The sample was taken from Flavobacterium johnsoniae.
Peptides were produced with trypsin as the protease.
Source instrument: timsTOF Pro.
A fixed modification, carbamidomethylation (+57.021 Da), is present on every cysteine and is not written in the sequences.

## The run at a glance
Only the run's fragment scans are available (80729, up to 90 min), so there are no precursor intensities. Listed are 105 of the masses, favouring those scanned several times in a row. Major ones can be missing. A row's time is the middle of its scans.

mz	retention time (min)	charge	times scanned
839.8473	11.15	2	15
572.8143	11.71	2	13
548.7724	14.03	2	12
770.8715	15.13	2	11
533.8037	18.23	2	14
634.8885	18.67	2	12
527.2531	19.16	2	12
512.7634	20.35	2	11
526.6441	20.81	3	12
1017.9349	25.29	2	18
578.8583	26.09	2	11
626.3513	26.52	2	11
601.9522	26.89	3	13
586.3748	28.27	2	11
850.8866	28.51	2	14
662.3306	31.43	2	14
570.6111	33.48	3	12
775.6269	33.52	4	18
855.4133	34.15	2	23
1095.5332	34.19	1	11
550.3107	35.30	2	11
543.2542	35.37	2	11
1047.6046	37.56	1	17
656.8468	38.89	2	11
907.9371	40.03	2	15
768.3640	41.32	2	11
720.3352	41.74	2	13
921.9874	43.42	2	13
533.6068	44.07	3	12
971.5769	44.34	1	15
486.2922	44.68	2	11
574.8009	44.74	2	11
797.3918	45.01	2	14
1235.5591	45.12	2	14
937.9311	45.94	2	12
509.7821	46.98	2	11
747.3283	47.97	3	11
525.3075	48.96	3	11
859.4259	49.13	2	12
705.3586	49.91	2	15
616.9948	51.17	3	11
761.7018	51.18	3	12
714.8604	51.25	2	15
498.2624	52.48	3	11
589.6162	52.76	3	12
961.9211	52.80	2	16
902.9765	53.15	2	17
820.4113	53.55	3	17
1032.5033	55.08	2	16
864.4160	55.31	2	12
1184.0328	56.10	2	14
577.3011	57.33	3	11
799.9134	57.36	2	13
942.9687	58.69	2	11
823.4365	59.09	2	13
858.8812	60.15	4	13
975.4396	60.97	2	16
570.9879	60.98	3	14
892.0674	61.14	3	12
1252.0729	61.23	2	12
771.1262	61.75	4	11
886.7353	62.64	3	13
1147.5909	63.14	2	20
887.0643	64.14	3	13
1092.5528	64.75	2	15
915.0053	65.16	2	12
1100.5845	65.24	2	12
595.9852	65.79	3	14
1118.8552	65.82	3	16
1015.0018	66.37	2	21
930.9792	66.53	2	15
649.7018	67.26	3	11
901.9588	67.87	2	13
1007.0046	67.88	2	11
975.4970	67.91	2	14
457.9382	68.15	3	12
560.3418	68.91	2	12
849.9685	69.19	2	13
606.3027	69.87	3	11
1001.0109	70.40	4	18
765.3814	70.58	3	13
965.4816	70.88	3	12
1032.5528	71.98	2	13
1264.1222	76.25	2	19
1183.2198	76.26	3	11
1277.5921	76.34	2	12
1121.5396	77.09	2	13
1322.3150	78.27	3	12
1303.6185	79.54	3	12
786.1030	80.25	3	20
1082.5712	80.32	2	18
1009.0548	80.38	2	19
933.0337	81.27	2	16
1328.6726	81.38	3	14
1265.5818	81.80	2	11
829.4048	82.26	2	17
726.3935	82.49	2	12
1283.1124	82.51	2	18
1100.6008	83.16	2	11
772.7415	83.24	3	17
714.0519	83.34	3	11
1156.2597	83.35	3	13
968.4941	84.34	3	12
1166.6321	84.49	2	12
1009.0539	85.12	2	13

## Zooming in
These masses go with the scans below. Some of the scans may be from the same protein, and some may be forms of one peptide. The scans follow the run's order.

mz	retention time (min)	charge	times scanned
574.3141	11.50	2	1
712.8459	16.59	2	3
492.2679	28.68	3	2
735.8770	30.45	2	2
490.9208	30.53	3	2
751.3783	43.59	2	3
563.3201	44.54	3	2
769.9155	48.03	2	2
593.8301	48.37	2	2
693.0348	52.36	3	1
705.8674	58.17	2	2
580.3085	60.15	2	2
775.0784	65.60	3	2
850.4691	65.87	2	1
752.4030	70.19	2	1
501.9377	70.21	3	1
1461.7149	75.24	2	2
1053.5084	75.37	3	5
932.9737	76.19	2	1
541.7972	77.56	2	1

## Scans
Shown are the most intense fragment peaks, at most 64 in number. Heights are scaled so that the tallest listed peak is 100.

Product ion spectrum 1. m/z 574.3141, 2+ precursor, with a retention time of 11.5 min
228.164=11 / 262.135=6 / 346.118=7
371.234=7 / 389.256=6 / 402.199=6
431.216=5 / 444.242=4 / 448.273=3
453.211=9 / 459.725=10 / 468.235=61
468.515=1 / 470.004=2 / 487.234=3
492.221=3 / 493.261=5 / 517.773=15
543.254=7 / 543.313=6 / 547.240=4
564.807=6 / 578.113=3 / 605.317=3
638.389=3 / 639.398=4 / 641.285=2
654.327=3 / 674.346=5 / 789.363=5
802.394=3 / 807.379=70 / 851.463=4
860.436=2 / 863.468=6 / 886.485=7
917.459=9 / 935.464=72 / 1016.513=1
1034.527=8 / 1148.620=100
Peptide matches:
  IVKDSITEDK (confident, 99%)
From: Phosphoenolpyruvate carboxykinase (ATP) (pckA, A5FK68)
Peak annotations: 935.464 = y8, 807.379 = y7, 468.235 = y8 2+, 517.773 = y9 2+, 459.725 = y8-NH3 2+, 917.459 = y8-H2O, 1034.527 = y9, 886.485 = b8, 543.313 = b5, 262.135 = y2, 789.363 = y7-H2O, 674.346 = y6-H2O, 444.242 = internal-KDSI, 638.389 = b6-H2O, 492.221 = y4, 605.317 = y5, 1016.513 = y9-H2O

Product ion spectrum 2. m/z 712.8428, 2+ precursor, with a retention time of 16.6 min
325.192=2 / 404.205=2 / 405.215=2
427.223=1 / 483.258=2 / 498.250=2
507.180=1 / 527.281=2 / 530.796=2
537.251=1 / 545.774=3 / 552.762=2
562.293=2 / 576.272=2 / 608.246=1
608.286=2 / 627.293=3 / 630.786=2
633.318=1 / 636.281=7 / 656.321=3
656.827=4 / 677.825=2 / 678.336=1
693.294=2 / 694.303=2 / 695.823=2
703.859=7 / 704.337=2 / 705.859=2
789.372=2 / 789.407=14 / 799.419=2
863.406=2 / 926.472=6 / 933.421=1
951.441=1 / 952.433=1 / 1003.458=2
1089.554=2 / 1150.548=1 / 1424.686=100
Peptide matches:
  ATYYHGGLSAQEK (probable, 90%)
From: ATP-dependent DNA helicase RecQ (SAMN05444388_103119, A0A1M5KKP0)
Peak annotations: 1424.686 = p, 789.407 = y8, 636.281 = b5, 926.472 = y9, 562.293 = y5, 1089.554 = y10, 704.337 = p-NH3 2+, 1003.458 = b10-H2O, 608.286 = a5, 863.406 = b8, 630.786 = b12-H2O 2+, 693.294 = b6

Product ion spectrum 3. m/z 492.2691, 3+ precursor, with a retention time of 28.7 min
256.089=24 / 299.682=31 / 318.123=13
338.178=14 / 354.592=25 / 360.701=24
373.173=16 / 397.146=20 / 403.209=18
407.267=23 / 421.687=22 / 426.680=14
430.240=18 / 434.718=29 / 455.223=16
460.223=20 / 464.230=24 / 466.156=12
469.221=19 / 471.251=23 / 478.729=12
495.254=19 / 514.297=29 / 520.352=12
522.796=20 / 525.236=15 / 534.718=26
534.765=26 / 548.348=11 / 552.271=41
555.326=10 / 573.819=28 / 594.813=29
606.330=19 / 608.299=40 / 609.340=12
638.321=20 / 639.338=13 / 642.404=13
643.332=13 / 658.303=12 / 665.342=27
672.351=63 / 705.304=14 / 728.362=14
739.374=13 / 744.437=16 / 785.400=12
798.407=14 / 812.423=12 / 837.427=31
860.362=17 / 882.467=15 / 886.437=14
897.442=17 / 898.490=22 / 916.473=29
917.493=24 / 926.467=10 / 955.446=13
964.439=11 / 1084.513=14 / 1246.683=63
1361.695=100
Peptide matches:
  IDTTKGDSHIFIK (confident, 99%)
From: DNA-binding response regulator (BKM63_21995, A0A1J7CIU0)
Peak annotations: 1361.695 = y12, 672.351 = y12-H2O 2+, 1246.683 = y11, 608.299 = b11 2+, 916.473 = y8, 534.765 = b10 2+, 407.267 = y3, 898.490 = y8-H2O, 522.796 = y9 2+, 397.146 = internal-GDSH, 469.221 = b9-H2O 2+, 430.240 = y7 2+, 744.437 = y6, 955.446 = b9, 520.352 = y4

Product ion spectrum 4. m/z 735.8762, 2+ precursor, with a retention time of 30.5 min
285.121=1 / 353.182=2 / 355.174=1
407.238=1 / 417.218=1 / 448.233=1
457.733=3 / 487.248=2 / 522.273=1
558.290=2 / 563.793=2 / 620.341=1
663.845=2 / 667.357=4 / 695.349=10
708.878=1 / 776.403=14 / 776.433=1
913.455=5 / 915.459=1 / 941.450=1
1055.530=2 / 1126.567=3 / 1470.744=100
Peptide matches:
  GSSLAAAHPFAATGGR (probable, 90%)
From: 3-ketoacyl-CoA thiolase (Fjoh_3321, A5FEN3)
Peak annotations: 1470.744 = p, 776.403 = y8, 695.349 = b8, 913.455 = y9, 1126.567 = y12, 487.248 = b6, 1055.530 = y11, 558.290 = b7, 563.793 = y12 2+, 663.845 = y14 2+, 448.233 = y9-H2O 2+, 620.341 = y13 2+

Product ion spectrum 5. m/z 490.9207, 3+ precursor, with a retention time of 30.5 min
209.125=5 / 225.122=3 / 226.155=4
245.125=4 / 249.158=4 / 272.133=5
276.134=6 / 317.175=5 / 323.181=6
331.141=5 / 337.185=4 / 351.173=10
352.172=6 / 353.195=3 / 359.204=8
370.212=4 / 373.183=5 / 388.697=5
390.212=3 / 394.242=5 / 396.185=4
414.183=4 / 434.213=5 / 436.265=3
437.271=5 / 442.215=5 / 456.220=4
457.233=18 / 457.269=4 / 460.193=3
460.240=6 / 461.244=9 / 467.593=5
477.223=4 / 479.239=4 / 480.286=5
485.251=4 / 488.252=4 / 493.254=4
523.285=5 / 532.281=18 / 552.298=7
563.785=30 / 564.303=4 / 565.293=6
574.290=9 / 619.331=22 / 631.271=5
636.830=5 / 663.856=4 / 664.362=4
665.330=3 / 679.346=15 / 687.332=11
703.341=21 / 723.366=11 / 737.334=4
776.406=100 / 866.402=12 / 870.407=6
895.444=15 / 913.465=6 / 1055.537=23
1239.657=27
The same neutral mass as scan 4, at another charge and at about the same time. Shared peaks include that scan's y8, y9, y11, y12 2+ and y14 2+.
Peptide matches:
  GSSLAAAHPFAATGGR (confident, 99%)
From: 3-ketoacyl-CoA thiolase (Fjoh_3321, A5FEN3)
Peak annotations: 776.406 = y8, 563.785 = y12 2+, 1239.657 = y13, 1055.537 = y11, 457.233 = y9 2+, 532.281 = y6, 895.444 = y9-H2O, 679.346 = y7, 461.244 = y5, 913.465 = y9, 373.183 = y4-NH3, 272.133 = y3-NH3, 664.362 = y14 2+ isotope, 488.252 = internal-PFAAT, 663.856 = y14 2+, 485.251 = p-NH3 3+, 390.212 = y4

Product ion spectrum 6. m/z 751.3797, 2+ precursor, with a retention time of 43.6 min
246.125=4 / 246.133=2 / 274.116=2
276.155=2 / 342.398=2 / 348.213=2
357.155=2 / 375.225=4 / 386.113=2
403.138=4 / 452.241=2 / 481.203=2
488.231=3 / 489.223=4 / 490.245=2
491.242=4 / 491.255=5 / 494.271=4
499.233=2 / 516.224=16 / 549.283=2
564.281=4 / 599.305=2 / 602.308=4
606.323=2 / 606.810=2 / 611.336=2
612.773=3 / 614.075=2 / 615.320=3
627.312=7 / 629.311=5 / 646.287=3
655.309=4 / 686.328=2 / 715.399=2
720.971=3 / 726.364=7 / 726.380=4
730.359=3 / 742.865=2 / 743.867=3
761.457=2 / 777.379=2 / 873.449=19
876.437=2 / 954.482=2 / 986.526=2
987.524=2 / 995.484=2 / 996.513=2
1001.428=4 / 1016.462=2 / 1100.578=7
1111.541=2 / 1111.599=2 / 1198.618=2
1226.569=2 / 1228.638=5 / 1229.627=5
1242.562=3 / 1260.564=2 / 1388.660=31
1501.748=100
Peptide matches:
  ICQNIFVHDVEK (confident, 99%)
From: Methylmalonyl-CoA mutase-like protein (Fjoh_0013, A5FP20)
Peak annotations: 1501.748 = p, 1388.660 = y11, 873.449 = y7, 516.224 = b4, 627.312 = y5, 1100.578 = y9, 1228.638 = y10, 629.311 = b5, 246.125 = a2, 403.138 = internal-CQN, 375.225 = y3, 726.380 = y6, 488.231 = a4, 742.865 = p-NH3 2+, 490.245 = y4, 276.155 = y2, 987.524 = y8 isotope, 481.203 = internal-HDVE, 686.328 = y11-NH3 2+, 986.526 = y8, 995.484 = b8-NH3, 499.233 = internal-FVHD

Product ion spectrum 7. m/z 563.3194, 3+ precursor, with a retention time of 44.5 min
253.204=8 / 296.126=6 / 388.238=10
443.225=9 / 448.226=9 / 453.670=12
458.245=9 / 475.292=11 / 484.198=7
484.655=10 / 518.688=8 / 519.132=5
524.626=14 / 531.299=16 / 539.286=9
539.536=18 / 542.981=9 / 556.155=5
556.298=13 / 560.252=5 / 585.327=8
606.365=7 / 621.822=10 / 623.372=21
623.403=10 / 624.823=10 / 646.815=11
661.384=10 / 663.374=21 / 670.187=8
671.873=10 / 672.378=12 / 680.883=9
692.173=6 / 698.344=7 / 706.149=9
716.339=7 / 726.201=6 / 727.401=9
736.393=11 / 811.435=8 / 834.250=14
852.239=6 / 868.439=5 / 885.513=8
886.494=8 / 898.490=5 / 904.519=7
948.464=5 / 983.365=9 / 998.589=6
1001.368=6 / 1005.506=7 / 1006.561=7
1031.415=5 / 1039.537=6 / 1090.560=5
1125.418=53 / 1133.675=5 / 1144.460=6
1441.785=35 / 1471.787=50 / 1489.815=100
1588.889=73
Peptide matches:
  VVEDIKTELGLKDTK (probable, 90%)
From: ATP-dependent DNA helicase RecQ (SAMN05444388_103119, A0A1M5KKP0)
Peak annotations: 1489.815 = y13, 1588.889 = y14, 1471.787 = y13-H2O, 623.372 = y11 2+, 556.298 = b5, 672.378 = y12-NH3 2+, 736.393 = y13-H2O 2+, 661.384 = y6, 671.873 = y12-H2O 2+, 680.883 = y12 2+, 885.513 = y8-H2O, 886.494 = y8-NH3

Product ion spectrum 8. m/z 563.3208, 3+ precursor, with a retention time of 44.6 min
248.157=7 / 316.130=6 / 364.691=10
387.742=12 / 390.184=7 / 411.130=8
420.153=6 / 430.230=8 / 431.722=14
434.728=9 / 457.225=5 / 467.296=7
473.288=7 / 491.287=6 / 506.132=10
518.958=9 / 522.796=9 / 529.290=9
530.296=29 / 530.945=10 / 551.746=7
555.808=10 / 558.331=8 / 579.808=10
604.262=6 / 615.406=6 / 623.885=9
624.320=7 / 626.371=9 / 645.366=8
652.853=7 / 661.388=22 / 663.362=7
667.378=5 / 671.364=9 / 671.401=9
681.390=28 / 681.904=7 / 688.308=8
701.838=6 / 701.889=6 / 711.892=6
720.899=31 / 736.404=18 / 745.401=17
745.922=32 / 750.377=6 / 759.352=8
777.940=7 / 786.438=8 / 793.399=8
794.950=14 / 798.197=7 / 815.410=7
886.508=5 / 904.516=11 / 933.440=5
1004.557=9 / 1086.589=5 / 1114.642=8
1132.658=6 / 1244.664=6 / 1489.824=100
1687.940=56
Peptide matches:
  VVEDIKTELGLKDTK (confident, 99%)
From: ATP-dependent DNA helicase RecQ (SAMN05444388_103119, A0A1M5KKP0)
Peak annotations: 1489.824 = y13, 1687.940 = p, 720.899 = b13 2+, 530.296 = y14 3+, 661.388 = y6, 736.404 = y13-H2O 2+, 745.401 = y13 2+, 794.950 = y14 2+, 387.742 = y7 2+, 1004.557 = y9, 786.438 = y14-NH3 2+, 1114.642 = y10-H2O, 248.157 = y2, 711.892 = b13-H2O 2+, 1132.658 = y10, 491.287 = y4, 667.378 = b6-NH3

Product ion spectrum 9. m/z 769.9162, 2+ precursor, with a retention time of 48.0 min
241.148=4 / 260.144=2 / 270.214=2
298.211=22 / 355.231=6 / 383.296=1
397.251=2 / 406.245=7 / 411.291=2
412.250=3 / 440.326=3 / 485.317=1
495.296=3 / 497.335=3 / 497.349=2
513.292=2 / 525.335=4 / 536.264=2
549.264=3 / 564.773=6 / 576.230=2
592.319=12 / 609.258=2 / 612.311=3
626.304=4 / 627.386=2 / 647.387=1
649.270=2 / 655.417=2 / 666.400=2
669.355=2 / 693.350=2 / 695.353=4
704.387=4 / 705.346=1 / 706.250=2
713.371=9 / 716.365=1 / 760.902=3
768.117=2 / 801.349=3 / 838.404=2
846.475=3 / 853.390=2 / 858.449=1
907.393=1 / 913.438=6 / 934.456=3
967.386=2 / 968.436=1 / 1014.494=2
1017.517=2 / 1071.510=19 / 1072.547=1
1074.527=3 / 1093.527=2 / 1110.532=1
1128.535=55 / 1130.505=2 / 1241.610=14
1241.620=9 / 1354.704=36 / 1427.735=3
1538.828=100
Peptide matches:
  IALIGGTGYTGEMKK (confident, 99%)
From: Phosphoenolpyruvate carboxykinase (ATP) (pckA, A5FK68)
Peak annotations: 1538.828 = p, 1128.535 = y11, 1354.704 = y13, 298.211 = b3, 1071.510 = y10, 592.319 = y5, 713.371 = y14 2+, 1241.620 = y12, 406.245 = y3, 355.231 = internal-ALIG, 913.438 = y8, 564.773 = y11 2+, 525.335 = b6, 760.902 = p-H2O 2+, 846.475 = b9, 612.311 = y12-H2O 2+, 693.350 = y6, 270.214 = a3, 669.355 = y13-NH3 2+, 838.404 = y7-H2O, 260.144 = internal-MK, 536.264 = y10 2+, 411.291 = b4, 1014.494 = y9, 1110.532 = y11-H2O

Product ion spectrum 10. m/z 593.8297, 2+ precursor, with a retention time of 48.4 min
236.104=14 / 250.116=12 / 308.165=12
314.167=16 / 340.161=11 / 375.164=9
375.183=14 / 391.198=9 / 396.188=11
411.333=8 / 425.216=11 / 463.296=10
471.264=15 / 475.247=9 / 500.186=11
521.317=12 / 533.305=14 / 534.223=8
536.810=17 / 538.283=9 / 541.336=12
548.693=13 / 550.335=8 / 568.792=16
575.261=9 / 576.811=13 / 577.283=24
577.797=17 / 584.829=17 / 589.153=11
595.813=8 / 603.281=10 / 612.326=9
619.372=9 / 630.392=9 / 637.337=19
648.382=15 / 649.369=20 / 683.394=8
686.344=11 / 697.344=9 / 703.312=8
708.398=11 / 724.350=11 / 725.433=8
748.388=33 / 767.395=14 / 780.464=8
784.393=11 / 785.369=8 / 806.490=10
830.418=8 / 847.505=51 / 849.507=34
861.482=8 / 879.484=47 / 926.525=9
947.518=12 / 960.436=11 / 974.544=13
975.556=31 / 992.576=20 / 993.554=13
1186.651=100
Peptide matches:
  NPQPSIIYVR (probable, 90%)
From: ATP-dependent DNA helicase RecQ (SAMN05444388_103119, A0A1M5KKP0)
Peak annotations: 1186.651 = p, 847.505 = y7, 975.556 = y8, 637.337 = b6, 536.810 = y9 2+, 584.829 = p-H2O 2+, 533.305 = y4-NH3, 340.161 = b3, 550.335 = y4

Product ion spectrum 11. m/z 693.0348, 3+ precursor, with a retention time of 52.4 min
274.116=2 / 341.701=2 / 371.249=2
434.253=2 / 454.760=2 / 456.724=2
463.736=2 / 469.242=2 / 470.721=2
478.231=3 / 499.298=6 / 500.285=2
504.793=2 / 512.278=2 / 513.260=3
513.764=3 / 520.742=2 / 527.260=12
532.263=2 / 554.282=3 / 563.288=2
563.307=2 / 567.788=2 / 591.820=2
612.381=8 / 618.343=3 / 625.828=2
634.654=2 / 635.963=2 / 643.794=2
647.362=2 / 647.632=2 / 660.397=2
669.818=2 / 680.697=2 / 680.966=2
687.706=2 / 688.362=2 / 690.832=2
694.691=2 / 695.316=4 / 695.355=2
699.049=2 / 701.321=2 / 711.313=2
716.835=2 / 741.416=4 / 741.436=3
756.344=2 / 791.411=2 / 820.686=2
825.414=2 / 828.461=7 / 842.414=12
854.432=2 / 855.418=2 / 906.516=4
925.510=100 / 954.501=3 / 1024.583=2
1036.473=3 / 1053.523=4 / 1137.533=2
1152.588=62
Peptide matches:
  GIAKPQSCPNVPSEILNPR (confident, 99%)
From: Phosphoenolpyruvate carboxykinase (ATP) (pckA, A5FK68)
Peak annotations: 925.510 = y8, 1152.588 = b11, 527.260 = b10 2+, 842.414 = b8, 612.381 = y5, 828.461 = y7, 499.298 = y4, 741.416 = y6, 1053.523 = b10, 618.343 = y11 2+, 1036.473 = b10-NH3, 567.788 = b11-H2O 2+, 1024.583 = y9, 854.432 = y15 2+, 341.701 = b7 2+

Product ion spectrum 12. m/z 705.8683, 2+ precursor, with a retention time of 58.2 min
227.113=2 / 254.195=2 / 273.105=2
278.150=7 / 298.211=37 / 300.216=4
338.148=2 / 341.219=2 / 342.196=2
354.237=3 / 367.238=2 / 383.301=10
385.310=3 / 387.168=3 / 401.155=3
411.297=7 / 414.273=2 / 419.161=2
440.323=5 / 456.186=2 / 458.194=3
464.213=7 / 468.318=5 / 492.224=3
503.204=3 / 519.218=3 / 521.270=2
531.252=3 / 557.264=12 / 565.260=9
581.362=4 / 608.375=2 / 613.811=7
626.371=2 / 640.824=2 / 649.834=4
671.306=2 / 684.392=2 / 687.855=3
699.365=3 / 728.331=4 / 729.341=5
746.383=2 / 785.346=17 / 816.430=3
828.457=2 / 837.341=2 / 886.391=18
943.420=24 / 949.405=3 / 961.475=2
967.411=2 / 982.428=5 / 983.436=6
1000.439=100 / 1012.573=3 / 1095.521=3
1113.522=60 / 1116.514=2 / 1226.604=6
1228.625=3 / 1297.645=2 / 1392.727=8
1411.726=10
Against scan 9, the neutral mass is about 128.10 Da lighter. The peaks in common include that scan's b3 and b4. Shifted by that mass: that scan's y3 to 278.150 (y2 here), y5 to 464.213 (y4 here), y6 to 565.260 (y5 here), y8 to 785.346 (y7 here), y9 to 886.391 (y8 here).
Peptide matches:
  IALIGGTGYTGEMK (confident, 99%)
From: Phosphoenolpyruvate carboxykinase (ATP) (pckA, A5FK68)
Peak annotations: 1000.439 = y10, 1113.522 = y11, 298.211 = b3, 943.420 = y9, 886.391 = y8, 785.346 = y7, 557.264 = y11 2+, 383.301 = a4, 565.260 = y5, 464.213 = y4, 613.811 = y12 2+, 411.297 = b4, 278.150 = y2, 983.436 = y10-H2O isotope, 1226.604 = y12, 440.323 = a5, 982.428 = y10-H2O, 468.318 = b5, 728.331 = y6, 1095.521 = y11-H2O, 341.219 = internal-LIGG, 419.161 = internal-TGEM, 1297.645 = y13, 828.457 = b9-H2O, 608.375 = b7-H2O

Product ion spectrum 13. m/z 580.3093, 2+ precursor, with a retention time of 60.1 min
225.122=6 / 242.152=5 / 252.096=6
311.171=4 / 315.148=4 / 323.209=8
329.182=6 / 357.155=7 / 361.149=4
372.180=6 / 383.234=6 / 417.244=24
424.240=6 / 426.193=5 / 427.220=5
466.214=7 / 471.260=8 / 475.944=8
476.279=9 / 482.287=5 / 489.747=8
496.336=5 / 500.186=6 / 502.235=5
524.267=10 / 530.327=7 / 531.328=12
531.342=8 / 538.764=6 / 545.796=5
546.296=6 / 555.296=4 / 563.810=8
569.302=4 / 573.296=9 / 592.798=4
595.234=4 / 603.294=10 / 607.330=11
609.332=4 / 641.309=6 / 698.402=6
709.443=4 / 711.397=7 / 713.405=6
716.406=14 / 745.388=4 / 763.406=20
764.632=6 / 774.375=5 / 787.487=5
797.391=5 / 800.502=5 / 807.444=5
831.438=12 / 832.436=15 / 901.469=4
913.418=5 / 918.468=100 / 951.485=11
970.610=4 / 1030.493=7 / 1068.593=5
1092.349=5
Peptide matches:
  LQSDWILER (confident, 99%)
From: ATP-dependent DNA helicase RecQ (SAMN05444388_103119, A0A1M5KKP0)
Peak annotations: 918.468 = y7, 417.244 = y3, 716.406 = y5, 831.438 = y6, 530.327 = y4, 329.182 = b3, 225.122 = b2-NH3, 698.402 = y5-H2O, 242.152 = b2, 426.193 = b4-H2O, 311.171 = b3-H2O

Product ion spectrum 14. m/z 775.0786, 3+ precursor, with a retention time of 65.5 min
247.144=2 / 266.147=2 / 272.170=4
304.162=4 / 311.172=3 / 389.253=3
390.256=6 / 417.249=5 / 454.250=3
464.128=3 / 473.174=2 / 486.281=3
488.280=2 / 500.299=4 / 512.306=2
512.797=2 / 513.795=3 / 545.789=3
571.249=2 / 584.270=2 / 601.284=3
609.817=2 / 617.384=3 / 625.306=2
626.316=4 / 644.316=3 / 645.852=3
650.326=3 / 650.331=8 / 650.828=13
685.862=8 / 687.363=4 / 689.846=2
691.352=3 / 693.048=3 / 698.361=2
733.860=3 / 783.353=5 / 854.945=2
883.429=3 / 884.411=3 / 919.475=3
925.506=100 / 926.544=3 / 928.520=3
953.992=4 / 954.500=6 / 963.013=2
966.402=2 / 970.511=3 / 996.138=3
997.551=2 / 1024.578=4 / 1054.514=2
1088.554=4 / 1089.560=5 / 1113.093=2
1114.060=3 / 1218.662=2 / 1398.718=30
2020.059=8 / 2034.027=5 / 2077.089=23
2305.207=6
Relative to scan 11, the neutral mass is about 246.13 Da heavier. The peaks in common include scan 11's y8 and y9. Shifted by that mass, divided by the ion's charge: that scan's b8 to 1088.554 (b10 here), b10 2+ to 650.331 (b12 2+ here), b11 to 1398.718 (b13 here).
Peptide matches:
  VFGIAKPQSCPNVPSEILNPR (probable, 90%)
From: Phosphoenolpyruvate carboxykinase (ATP) (pckA, A5FK68)
Peak annotations: 925.506 = y8, 1398.718 = b13, 2077.089 = y19, 650.331 = b12 2+, 2020.059 = y18, 954.500 = y17 2+ isotope, 417.249 = b4, 2034.027 = b19-H2O, 1089.560 = b10 isotope, 1088.554 = b10, 953.992 = y17 2+, 1024.578 = y9, 304.162 = b3, 272.170 = y2, 928.520 = b9, 454.250 = y8-H2O 2+, 691.352 = b13-NH3 2+, 311.172 = internal-PNV, 389.253 = a4, 609.817 = y11-NH3 2+, 512.797 = y9 2+, 247.144 = b2, 698.361 = y12 2+, 488.280 = b5, 1218.662 = y11-NH3, 689.846 = y12-NH3 2+

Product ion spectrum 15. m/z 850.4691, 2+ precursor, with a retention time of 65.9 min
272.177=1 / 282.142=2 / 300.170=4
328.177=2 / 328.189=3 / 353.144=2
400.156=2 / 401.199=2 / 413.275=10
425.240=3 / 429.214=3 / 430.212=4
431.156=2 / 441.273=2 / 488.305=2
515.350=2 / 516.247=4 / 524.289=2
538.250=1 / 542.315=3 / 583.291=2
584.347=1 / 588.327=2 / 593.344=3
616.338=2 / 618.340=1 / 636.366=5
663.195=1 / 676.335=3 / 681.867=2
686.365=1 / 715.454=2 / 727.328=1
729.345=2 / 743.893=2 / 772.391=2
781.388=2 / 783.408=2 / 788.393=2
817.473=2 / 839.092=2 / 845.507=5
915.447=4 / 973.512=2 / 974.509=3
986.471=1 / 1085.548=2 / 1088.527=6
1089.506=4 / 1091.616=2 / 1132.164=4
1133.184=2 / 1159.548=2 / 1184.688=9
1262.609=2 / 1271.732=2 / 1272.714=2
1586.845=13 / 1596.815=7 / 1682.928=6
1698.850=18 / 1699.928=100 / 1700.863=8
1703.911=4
Peptide matches:
  IWESPELSAELGLKK (probable, 90%)
From: 3-ketoacyl-CoA thiolase (Fjoh_3321, A5FEN3)
Peak annotations: 1699.928 = p, 1586.845 = y14, 1184.688 = y11, 636.366 = y12 2+, 845.507 = y8, 516.247 = b4, 300.170 = b2, 429.214 = b3, 1271.732 = y12, 272.177 = a2

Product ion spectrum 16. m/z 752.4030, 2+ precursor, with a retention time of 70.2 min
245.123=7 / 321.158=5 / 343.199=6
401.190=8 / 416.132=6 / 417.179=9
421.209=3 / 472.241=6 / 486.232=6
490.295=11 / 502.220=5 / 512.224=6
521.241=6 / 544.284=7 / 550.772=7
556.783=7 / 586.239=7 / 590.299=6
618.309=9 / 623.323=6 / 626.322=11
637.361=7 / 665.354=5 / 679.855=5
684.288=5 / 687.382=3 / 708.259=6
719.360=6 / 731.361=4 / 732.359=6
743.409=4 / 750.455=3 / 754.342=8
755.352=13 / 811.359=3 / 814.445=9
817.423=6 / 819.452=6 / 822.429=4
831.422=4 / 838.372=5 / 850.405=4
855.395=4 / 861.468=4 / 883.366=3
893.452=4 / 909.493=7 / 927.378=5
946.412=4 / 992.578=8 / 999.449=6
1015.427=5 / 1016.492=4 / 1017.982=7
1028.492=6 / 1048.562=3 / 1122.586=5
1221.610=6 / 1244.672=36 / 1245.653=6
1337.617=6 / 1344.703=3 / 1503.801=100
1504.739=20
Peptide matches:
  MKHDLELFPFVK (probable, 90%)
From: Methylmalonyl-CoA mutase-like protein (Fjoh_0013, A5FP20)
Peak annotations: 1244.672 = y10, 490.295 = y4, 754.342 = b6, 992.578 = y8, 637.361 = y5, 512.224 = b4, 743.409 = p-H2O 2+, 861.468 = y7-H2O, 850.405 = b7-NH3, 750.455 = y6

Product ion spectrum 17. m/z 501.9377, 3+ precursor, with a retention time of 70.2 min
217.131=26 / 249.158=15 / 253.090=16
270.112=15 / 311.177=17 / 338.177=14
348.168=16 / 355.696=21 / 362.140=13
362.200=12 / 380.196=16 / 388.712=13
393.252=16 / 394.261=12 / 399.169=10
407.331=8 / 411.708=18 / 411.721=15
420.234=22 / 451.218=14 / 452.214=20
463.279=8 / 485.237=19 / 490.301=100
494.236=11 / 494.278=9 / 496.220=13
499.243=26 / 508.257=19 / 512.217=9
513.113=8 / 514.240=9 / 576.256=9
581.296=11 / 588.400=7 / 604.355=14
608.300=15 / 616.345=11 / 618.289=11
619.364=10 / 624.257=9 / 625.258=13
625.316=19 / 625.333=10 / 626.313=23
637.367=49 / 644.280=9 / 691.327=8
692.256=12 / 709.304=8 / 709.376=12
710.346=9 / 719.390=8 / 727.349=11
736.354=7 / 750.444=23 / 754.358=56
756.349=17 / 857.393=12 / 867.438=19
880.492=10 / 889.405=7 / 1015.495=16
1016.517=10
Same neutral mass as scan 16, in a different charge state and at about the same time. The peaks in common include that scan's b6, y4, y5 and y6.
Peptide matches:
  MKHDLELFPFVK (probable, 90%)
From: Methylmalonyl-CoA mutase-like protein (Fjoh_0013, A5FP20)
Peak annotations: 490.301 = y4, 754.358 = b6, 637.367 = y5, 499.243 = b8-NH3 2+, 750.444 = y6, 867.438 = b7, 625.316 = b5, 393.252 = y3, 736.354 = b6-H2O

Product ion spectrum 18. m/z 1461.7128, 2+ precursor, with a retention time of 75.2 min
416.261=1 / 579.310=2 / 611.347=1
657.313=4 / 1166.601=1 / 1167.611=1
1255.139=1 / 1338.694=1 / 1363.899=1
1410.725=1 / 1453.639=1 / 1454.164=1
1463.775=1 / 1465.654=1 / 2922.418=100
Peptide matches:
  ATQDQIPVEAITAAGYPYQYYYPATK (possible, 60%)
  anything else (possible, 40%)
From: Exodeoxyribonuclease III Xth (Fjoh_0832, A5FLQ0), if the peptide is right
Peak annotations: 2922.418 = p, 657.313 = b6, 579.310 = y5, 1167.611 = b11 isotope, 1166.601 = b11, 1338.694 = b13

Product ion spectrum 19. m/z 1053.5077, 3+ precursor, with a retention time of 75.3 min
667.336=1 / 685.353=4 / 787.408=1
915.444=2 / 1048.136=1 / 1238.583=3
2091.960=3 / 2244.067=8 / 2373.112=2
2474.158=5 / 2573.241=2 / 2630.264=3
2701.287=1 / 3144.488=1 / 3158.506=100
Peptide matches:
  VAGTEAGVTEPQPNFSACFGAPFMPLHPTK (possible, 60%)
  anything else (possible, 40%)
From: Phosphoenolpyruvate carboxykinase (ATP) (pckA, A5FK68), if the peptide is right
Peak annotations: 3158.506 = p, 2244.067 = y20, 2474.158 = y22, 685.353 = b8, 2091.960 = b21, 2630.264 = y24, 915.444 = b10, 2573.241 = y23, 2373.112 = y21, 667.336 = b8-H2O, 2701.287 = y25

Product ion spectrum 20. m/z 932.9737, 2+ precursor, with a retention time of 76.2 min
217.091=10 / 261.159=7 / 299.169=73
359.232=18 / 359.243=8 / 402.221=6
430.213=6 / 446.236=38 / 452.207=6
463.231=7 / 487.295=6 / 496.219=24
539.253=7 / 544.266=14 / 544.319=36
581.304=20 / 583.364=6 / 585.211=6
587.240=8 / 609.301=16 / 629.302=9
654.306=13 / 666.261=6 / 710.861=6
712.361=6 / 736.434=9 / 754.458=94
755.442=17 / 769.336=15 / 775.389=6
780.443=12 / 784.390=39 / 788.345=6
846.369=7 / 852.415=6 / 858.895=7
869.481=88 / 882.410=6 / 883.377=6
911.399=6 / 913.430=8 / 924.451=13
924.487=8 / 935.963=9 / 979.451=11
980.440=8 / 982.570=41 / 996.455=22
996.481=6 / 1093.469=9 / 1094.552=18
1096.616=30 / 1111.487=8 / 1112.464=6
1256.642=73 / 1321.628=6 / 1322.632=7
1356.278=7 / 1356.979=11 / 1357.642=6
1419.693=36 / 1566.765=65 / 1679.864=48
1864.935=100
Peptide matches:
  NAIFYCNLDPIGQLAR (confident, 99%)
From: Methylmalonyl-CoA mutase-like protein (Fjoh_0013, A5FP20)
Peak annotations: 1864.935 = p, 754.458 = y7, 869.481 = y8, 1256.642 = y11, 299.169 = b3, 1566.765 = y13, 1679.864 = y14, 982.570 = y9, 446.236 = b4, 1419.693 = y12, 544.319 = y5, 1096.616 = y10, 996.455 = b8, 581.304 = a5, 609.301 = b5, 769.336 = b6, 924.451 = p-NH3 2+, 979.451 = b8-NH3, 1093.469 = b9-H2O, 359.243 = y3, 1111.487 = b9, 261.159 = internal-IF, 1322.632 = b11 isotope, 1321.628 = b11, 585.211 = internal-FYCN, 487.295 = y4, 883.377 = b7, 775.389 = y13-NH3 2+

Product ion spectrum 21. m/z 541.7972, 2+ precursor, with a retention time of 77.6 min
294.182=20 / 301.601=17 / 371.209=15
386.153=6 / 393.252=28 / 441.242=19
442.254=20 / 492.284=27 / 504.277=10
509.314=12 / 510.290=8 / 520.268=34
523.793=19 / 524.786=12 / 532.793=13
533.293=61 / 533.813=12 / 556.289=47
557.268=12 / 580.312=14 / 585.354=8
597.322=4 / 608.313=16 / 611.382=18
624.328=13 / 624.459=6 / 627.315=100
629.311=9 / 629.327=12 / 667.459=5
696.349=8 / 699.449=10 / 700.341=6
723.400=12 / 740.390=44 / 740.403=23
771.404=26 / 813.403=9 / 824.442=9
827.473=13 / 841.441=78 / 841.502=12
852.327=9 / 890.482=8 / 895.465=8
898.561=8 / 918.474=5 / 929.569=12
Peptide matches:
  QITLADFFK (confident, 99%)
From: XRE family transcriptional regulator (Fjoh_3555, A5FE05)
Peak annotations: 627.315 = y5, 841.441 = y7, 533.293 = p-NH3 2+, 771.404 = b7-H2O, 740.403 = y6, 294.182 = y2, 441.242 = y3, 532.793 = p-H2O 2+, 624.328 = b6-H2O, 509.314 = b5-H2O, 510.290 = b5-NH3, 918.474 = b8-H2O

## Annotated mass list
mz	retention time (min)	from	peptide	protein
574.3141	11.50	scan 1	IVKDSITEDK	pckA
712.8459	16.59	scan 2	ATYYHGGLSAQEK	ATP-dependent DNA helicase RecQ (A0A1M5KKP0)
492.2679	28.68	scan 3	IDTTKGDSHIFIK	DNA-binding response regulator (A0A1J7CIU0)
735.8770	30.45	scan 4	GSSLAAAHPFAATGGR	3-ketoacyl-CoA thiolase (A5FEN3)
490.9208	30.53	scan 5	GSSLAAAHPFAATGGR	3-ketoacyl-CoA thiolase (A5FEN3)
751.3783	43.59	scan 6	ICQNIFVHDVEK	Methylmalonyl-CoA mutase-like protein (A5FP20)
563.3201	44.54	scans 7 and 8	VVEDIKTELGLKDTK	ATP-dependent DNA helicase RecQ (A0A1M5KKP0)
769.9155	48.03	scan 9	IALIGGTGYTGEMKK	pckA
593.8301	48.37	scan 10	NPQPSIIYVR	ATP-dependent DNA helicase RecQ (A0A1M5KKP0)
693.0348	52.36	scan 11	GIAKPQSCPNVPSEILNPR	pckA
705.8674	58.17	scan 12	IALIGGTGYTGEMK	pckA
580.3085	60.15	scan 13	LQSDWILER	ATP-dependent DNA helicase RecQ (A0A1M5KKP0)
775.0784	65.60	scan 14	VFGIAKPQSCPNVPSEILNPR	pckA
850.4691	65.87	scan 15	IWESPELSAELGLKK	3-ketoacyl-CoA thiolase (A5FEN3)
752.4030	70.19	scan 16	MKHDLELFPFVK	Methylmalonyl-CoA mutase-like protein (A5FP20)
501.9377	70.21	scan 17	MKHDLELFPFVK	Methylmalonyl-CoA mutase-like protein (A5FP20)
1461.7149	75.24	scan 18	ATQDQIPVEAITAAGYPYQYYYPATK (uncertain)	Exodeoxyribonuclease III Xth (A5FLQ0), if the peptide is right
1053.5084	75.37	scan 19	VAGTEAGVTEPQPNFSACFGAPFMPLHPTK (uncertain)	pckA, if the peptide is right
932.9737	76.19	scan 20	NAIFYCNLDPIGQLAR	Methylmalonyl-CoA mutase-like protein (A5FP20)
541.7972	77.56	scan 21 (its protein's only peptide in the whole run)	QITLADFFK	XRE family transcriptional regulator (A5FE05) (rests on one peptide)

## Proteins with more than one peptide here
- Scans 1, 9, 11, 12 and 14: 5 peptides of Phosphoenolpyruvate carboxykinase (ATP) (pckA, A5FK68). These scans cover residues 67-76, 187-201 and 471-491 of its 534 residues. Scan 19 may belong here too.
- Scans 2, 7, 8, 10 and 13: 4 peptides of ATP-dependent DNA helicase RecQ (SAMN05444388_103119, A0A1M5KKP0). These scans cover residues 117-125, 179-193, 225-234 and 253-265 of its 631 residues.
- Scans 4, 5 and 15: 2 peptides of 3-ketoacyl-CoA thiolase (Fjoh_3321, A5FEN3). These scans cover residues 348-362 and 376-391 of its 426 residues.
- Scans 6, 16, 17 and 20: 3 peptides of Methylmalonyl-CoA mutase-like protein (Fjoh_0013, A5FP20). These scans cover residues 68-79, 143-158 and 414-425 of its 453 residues.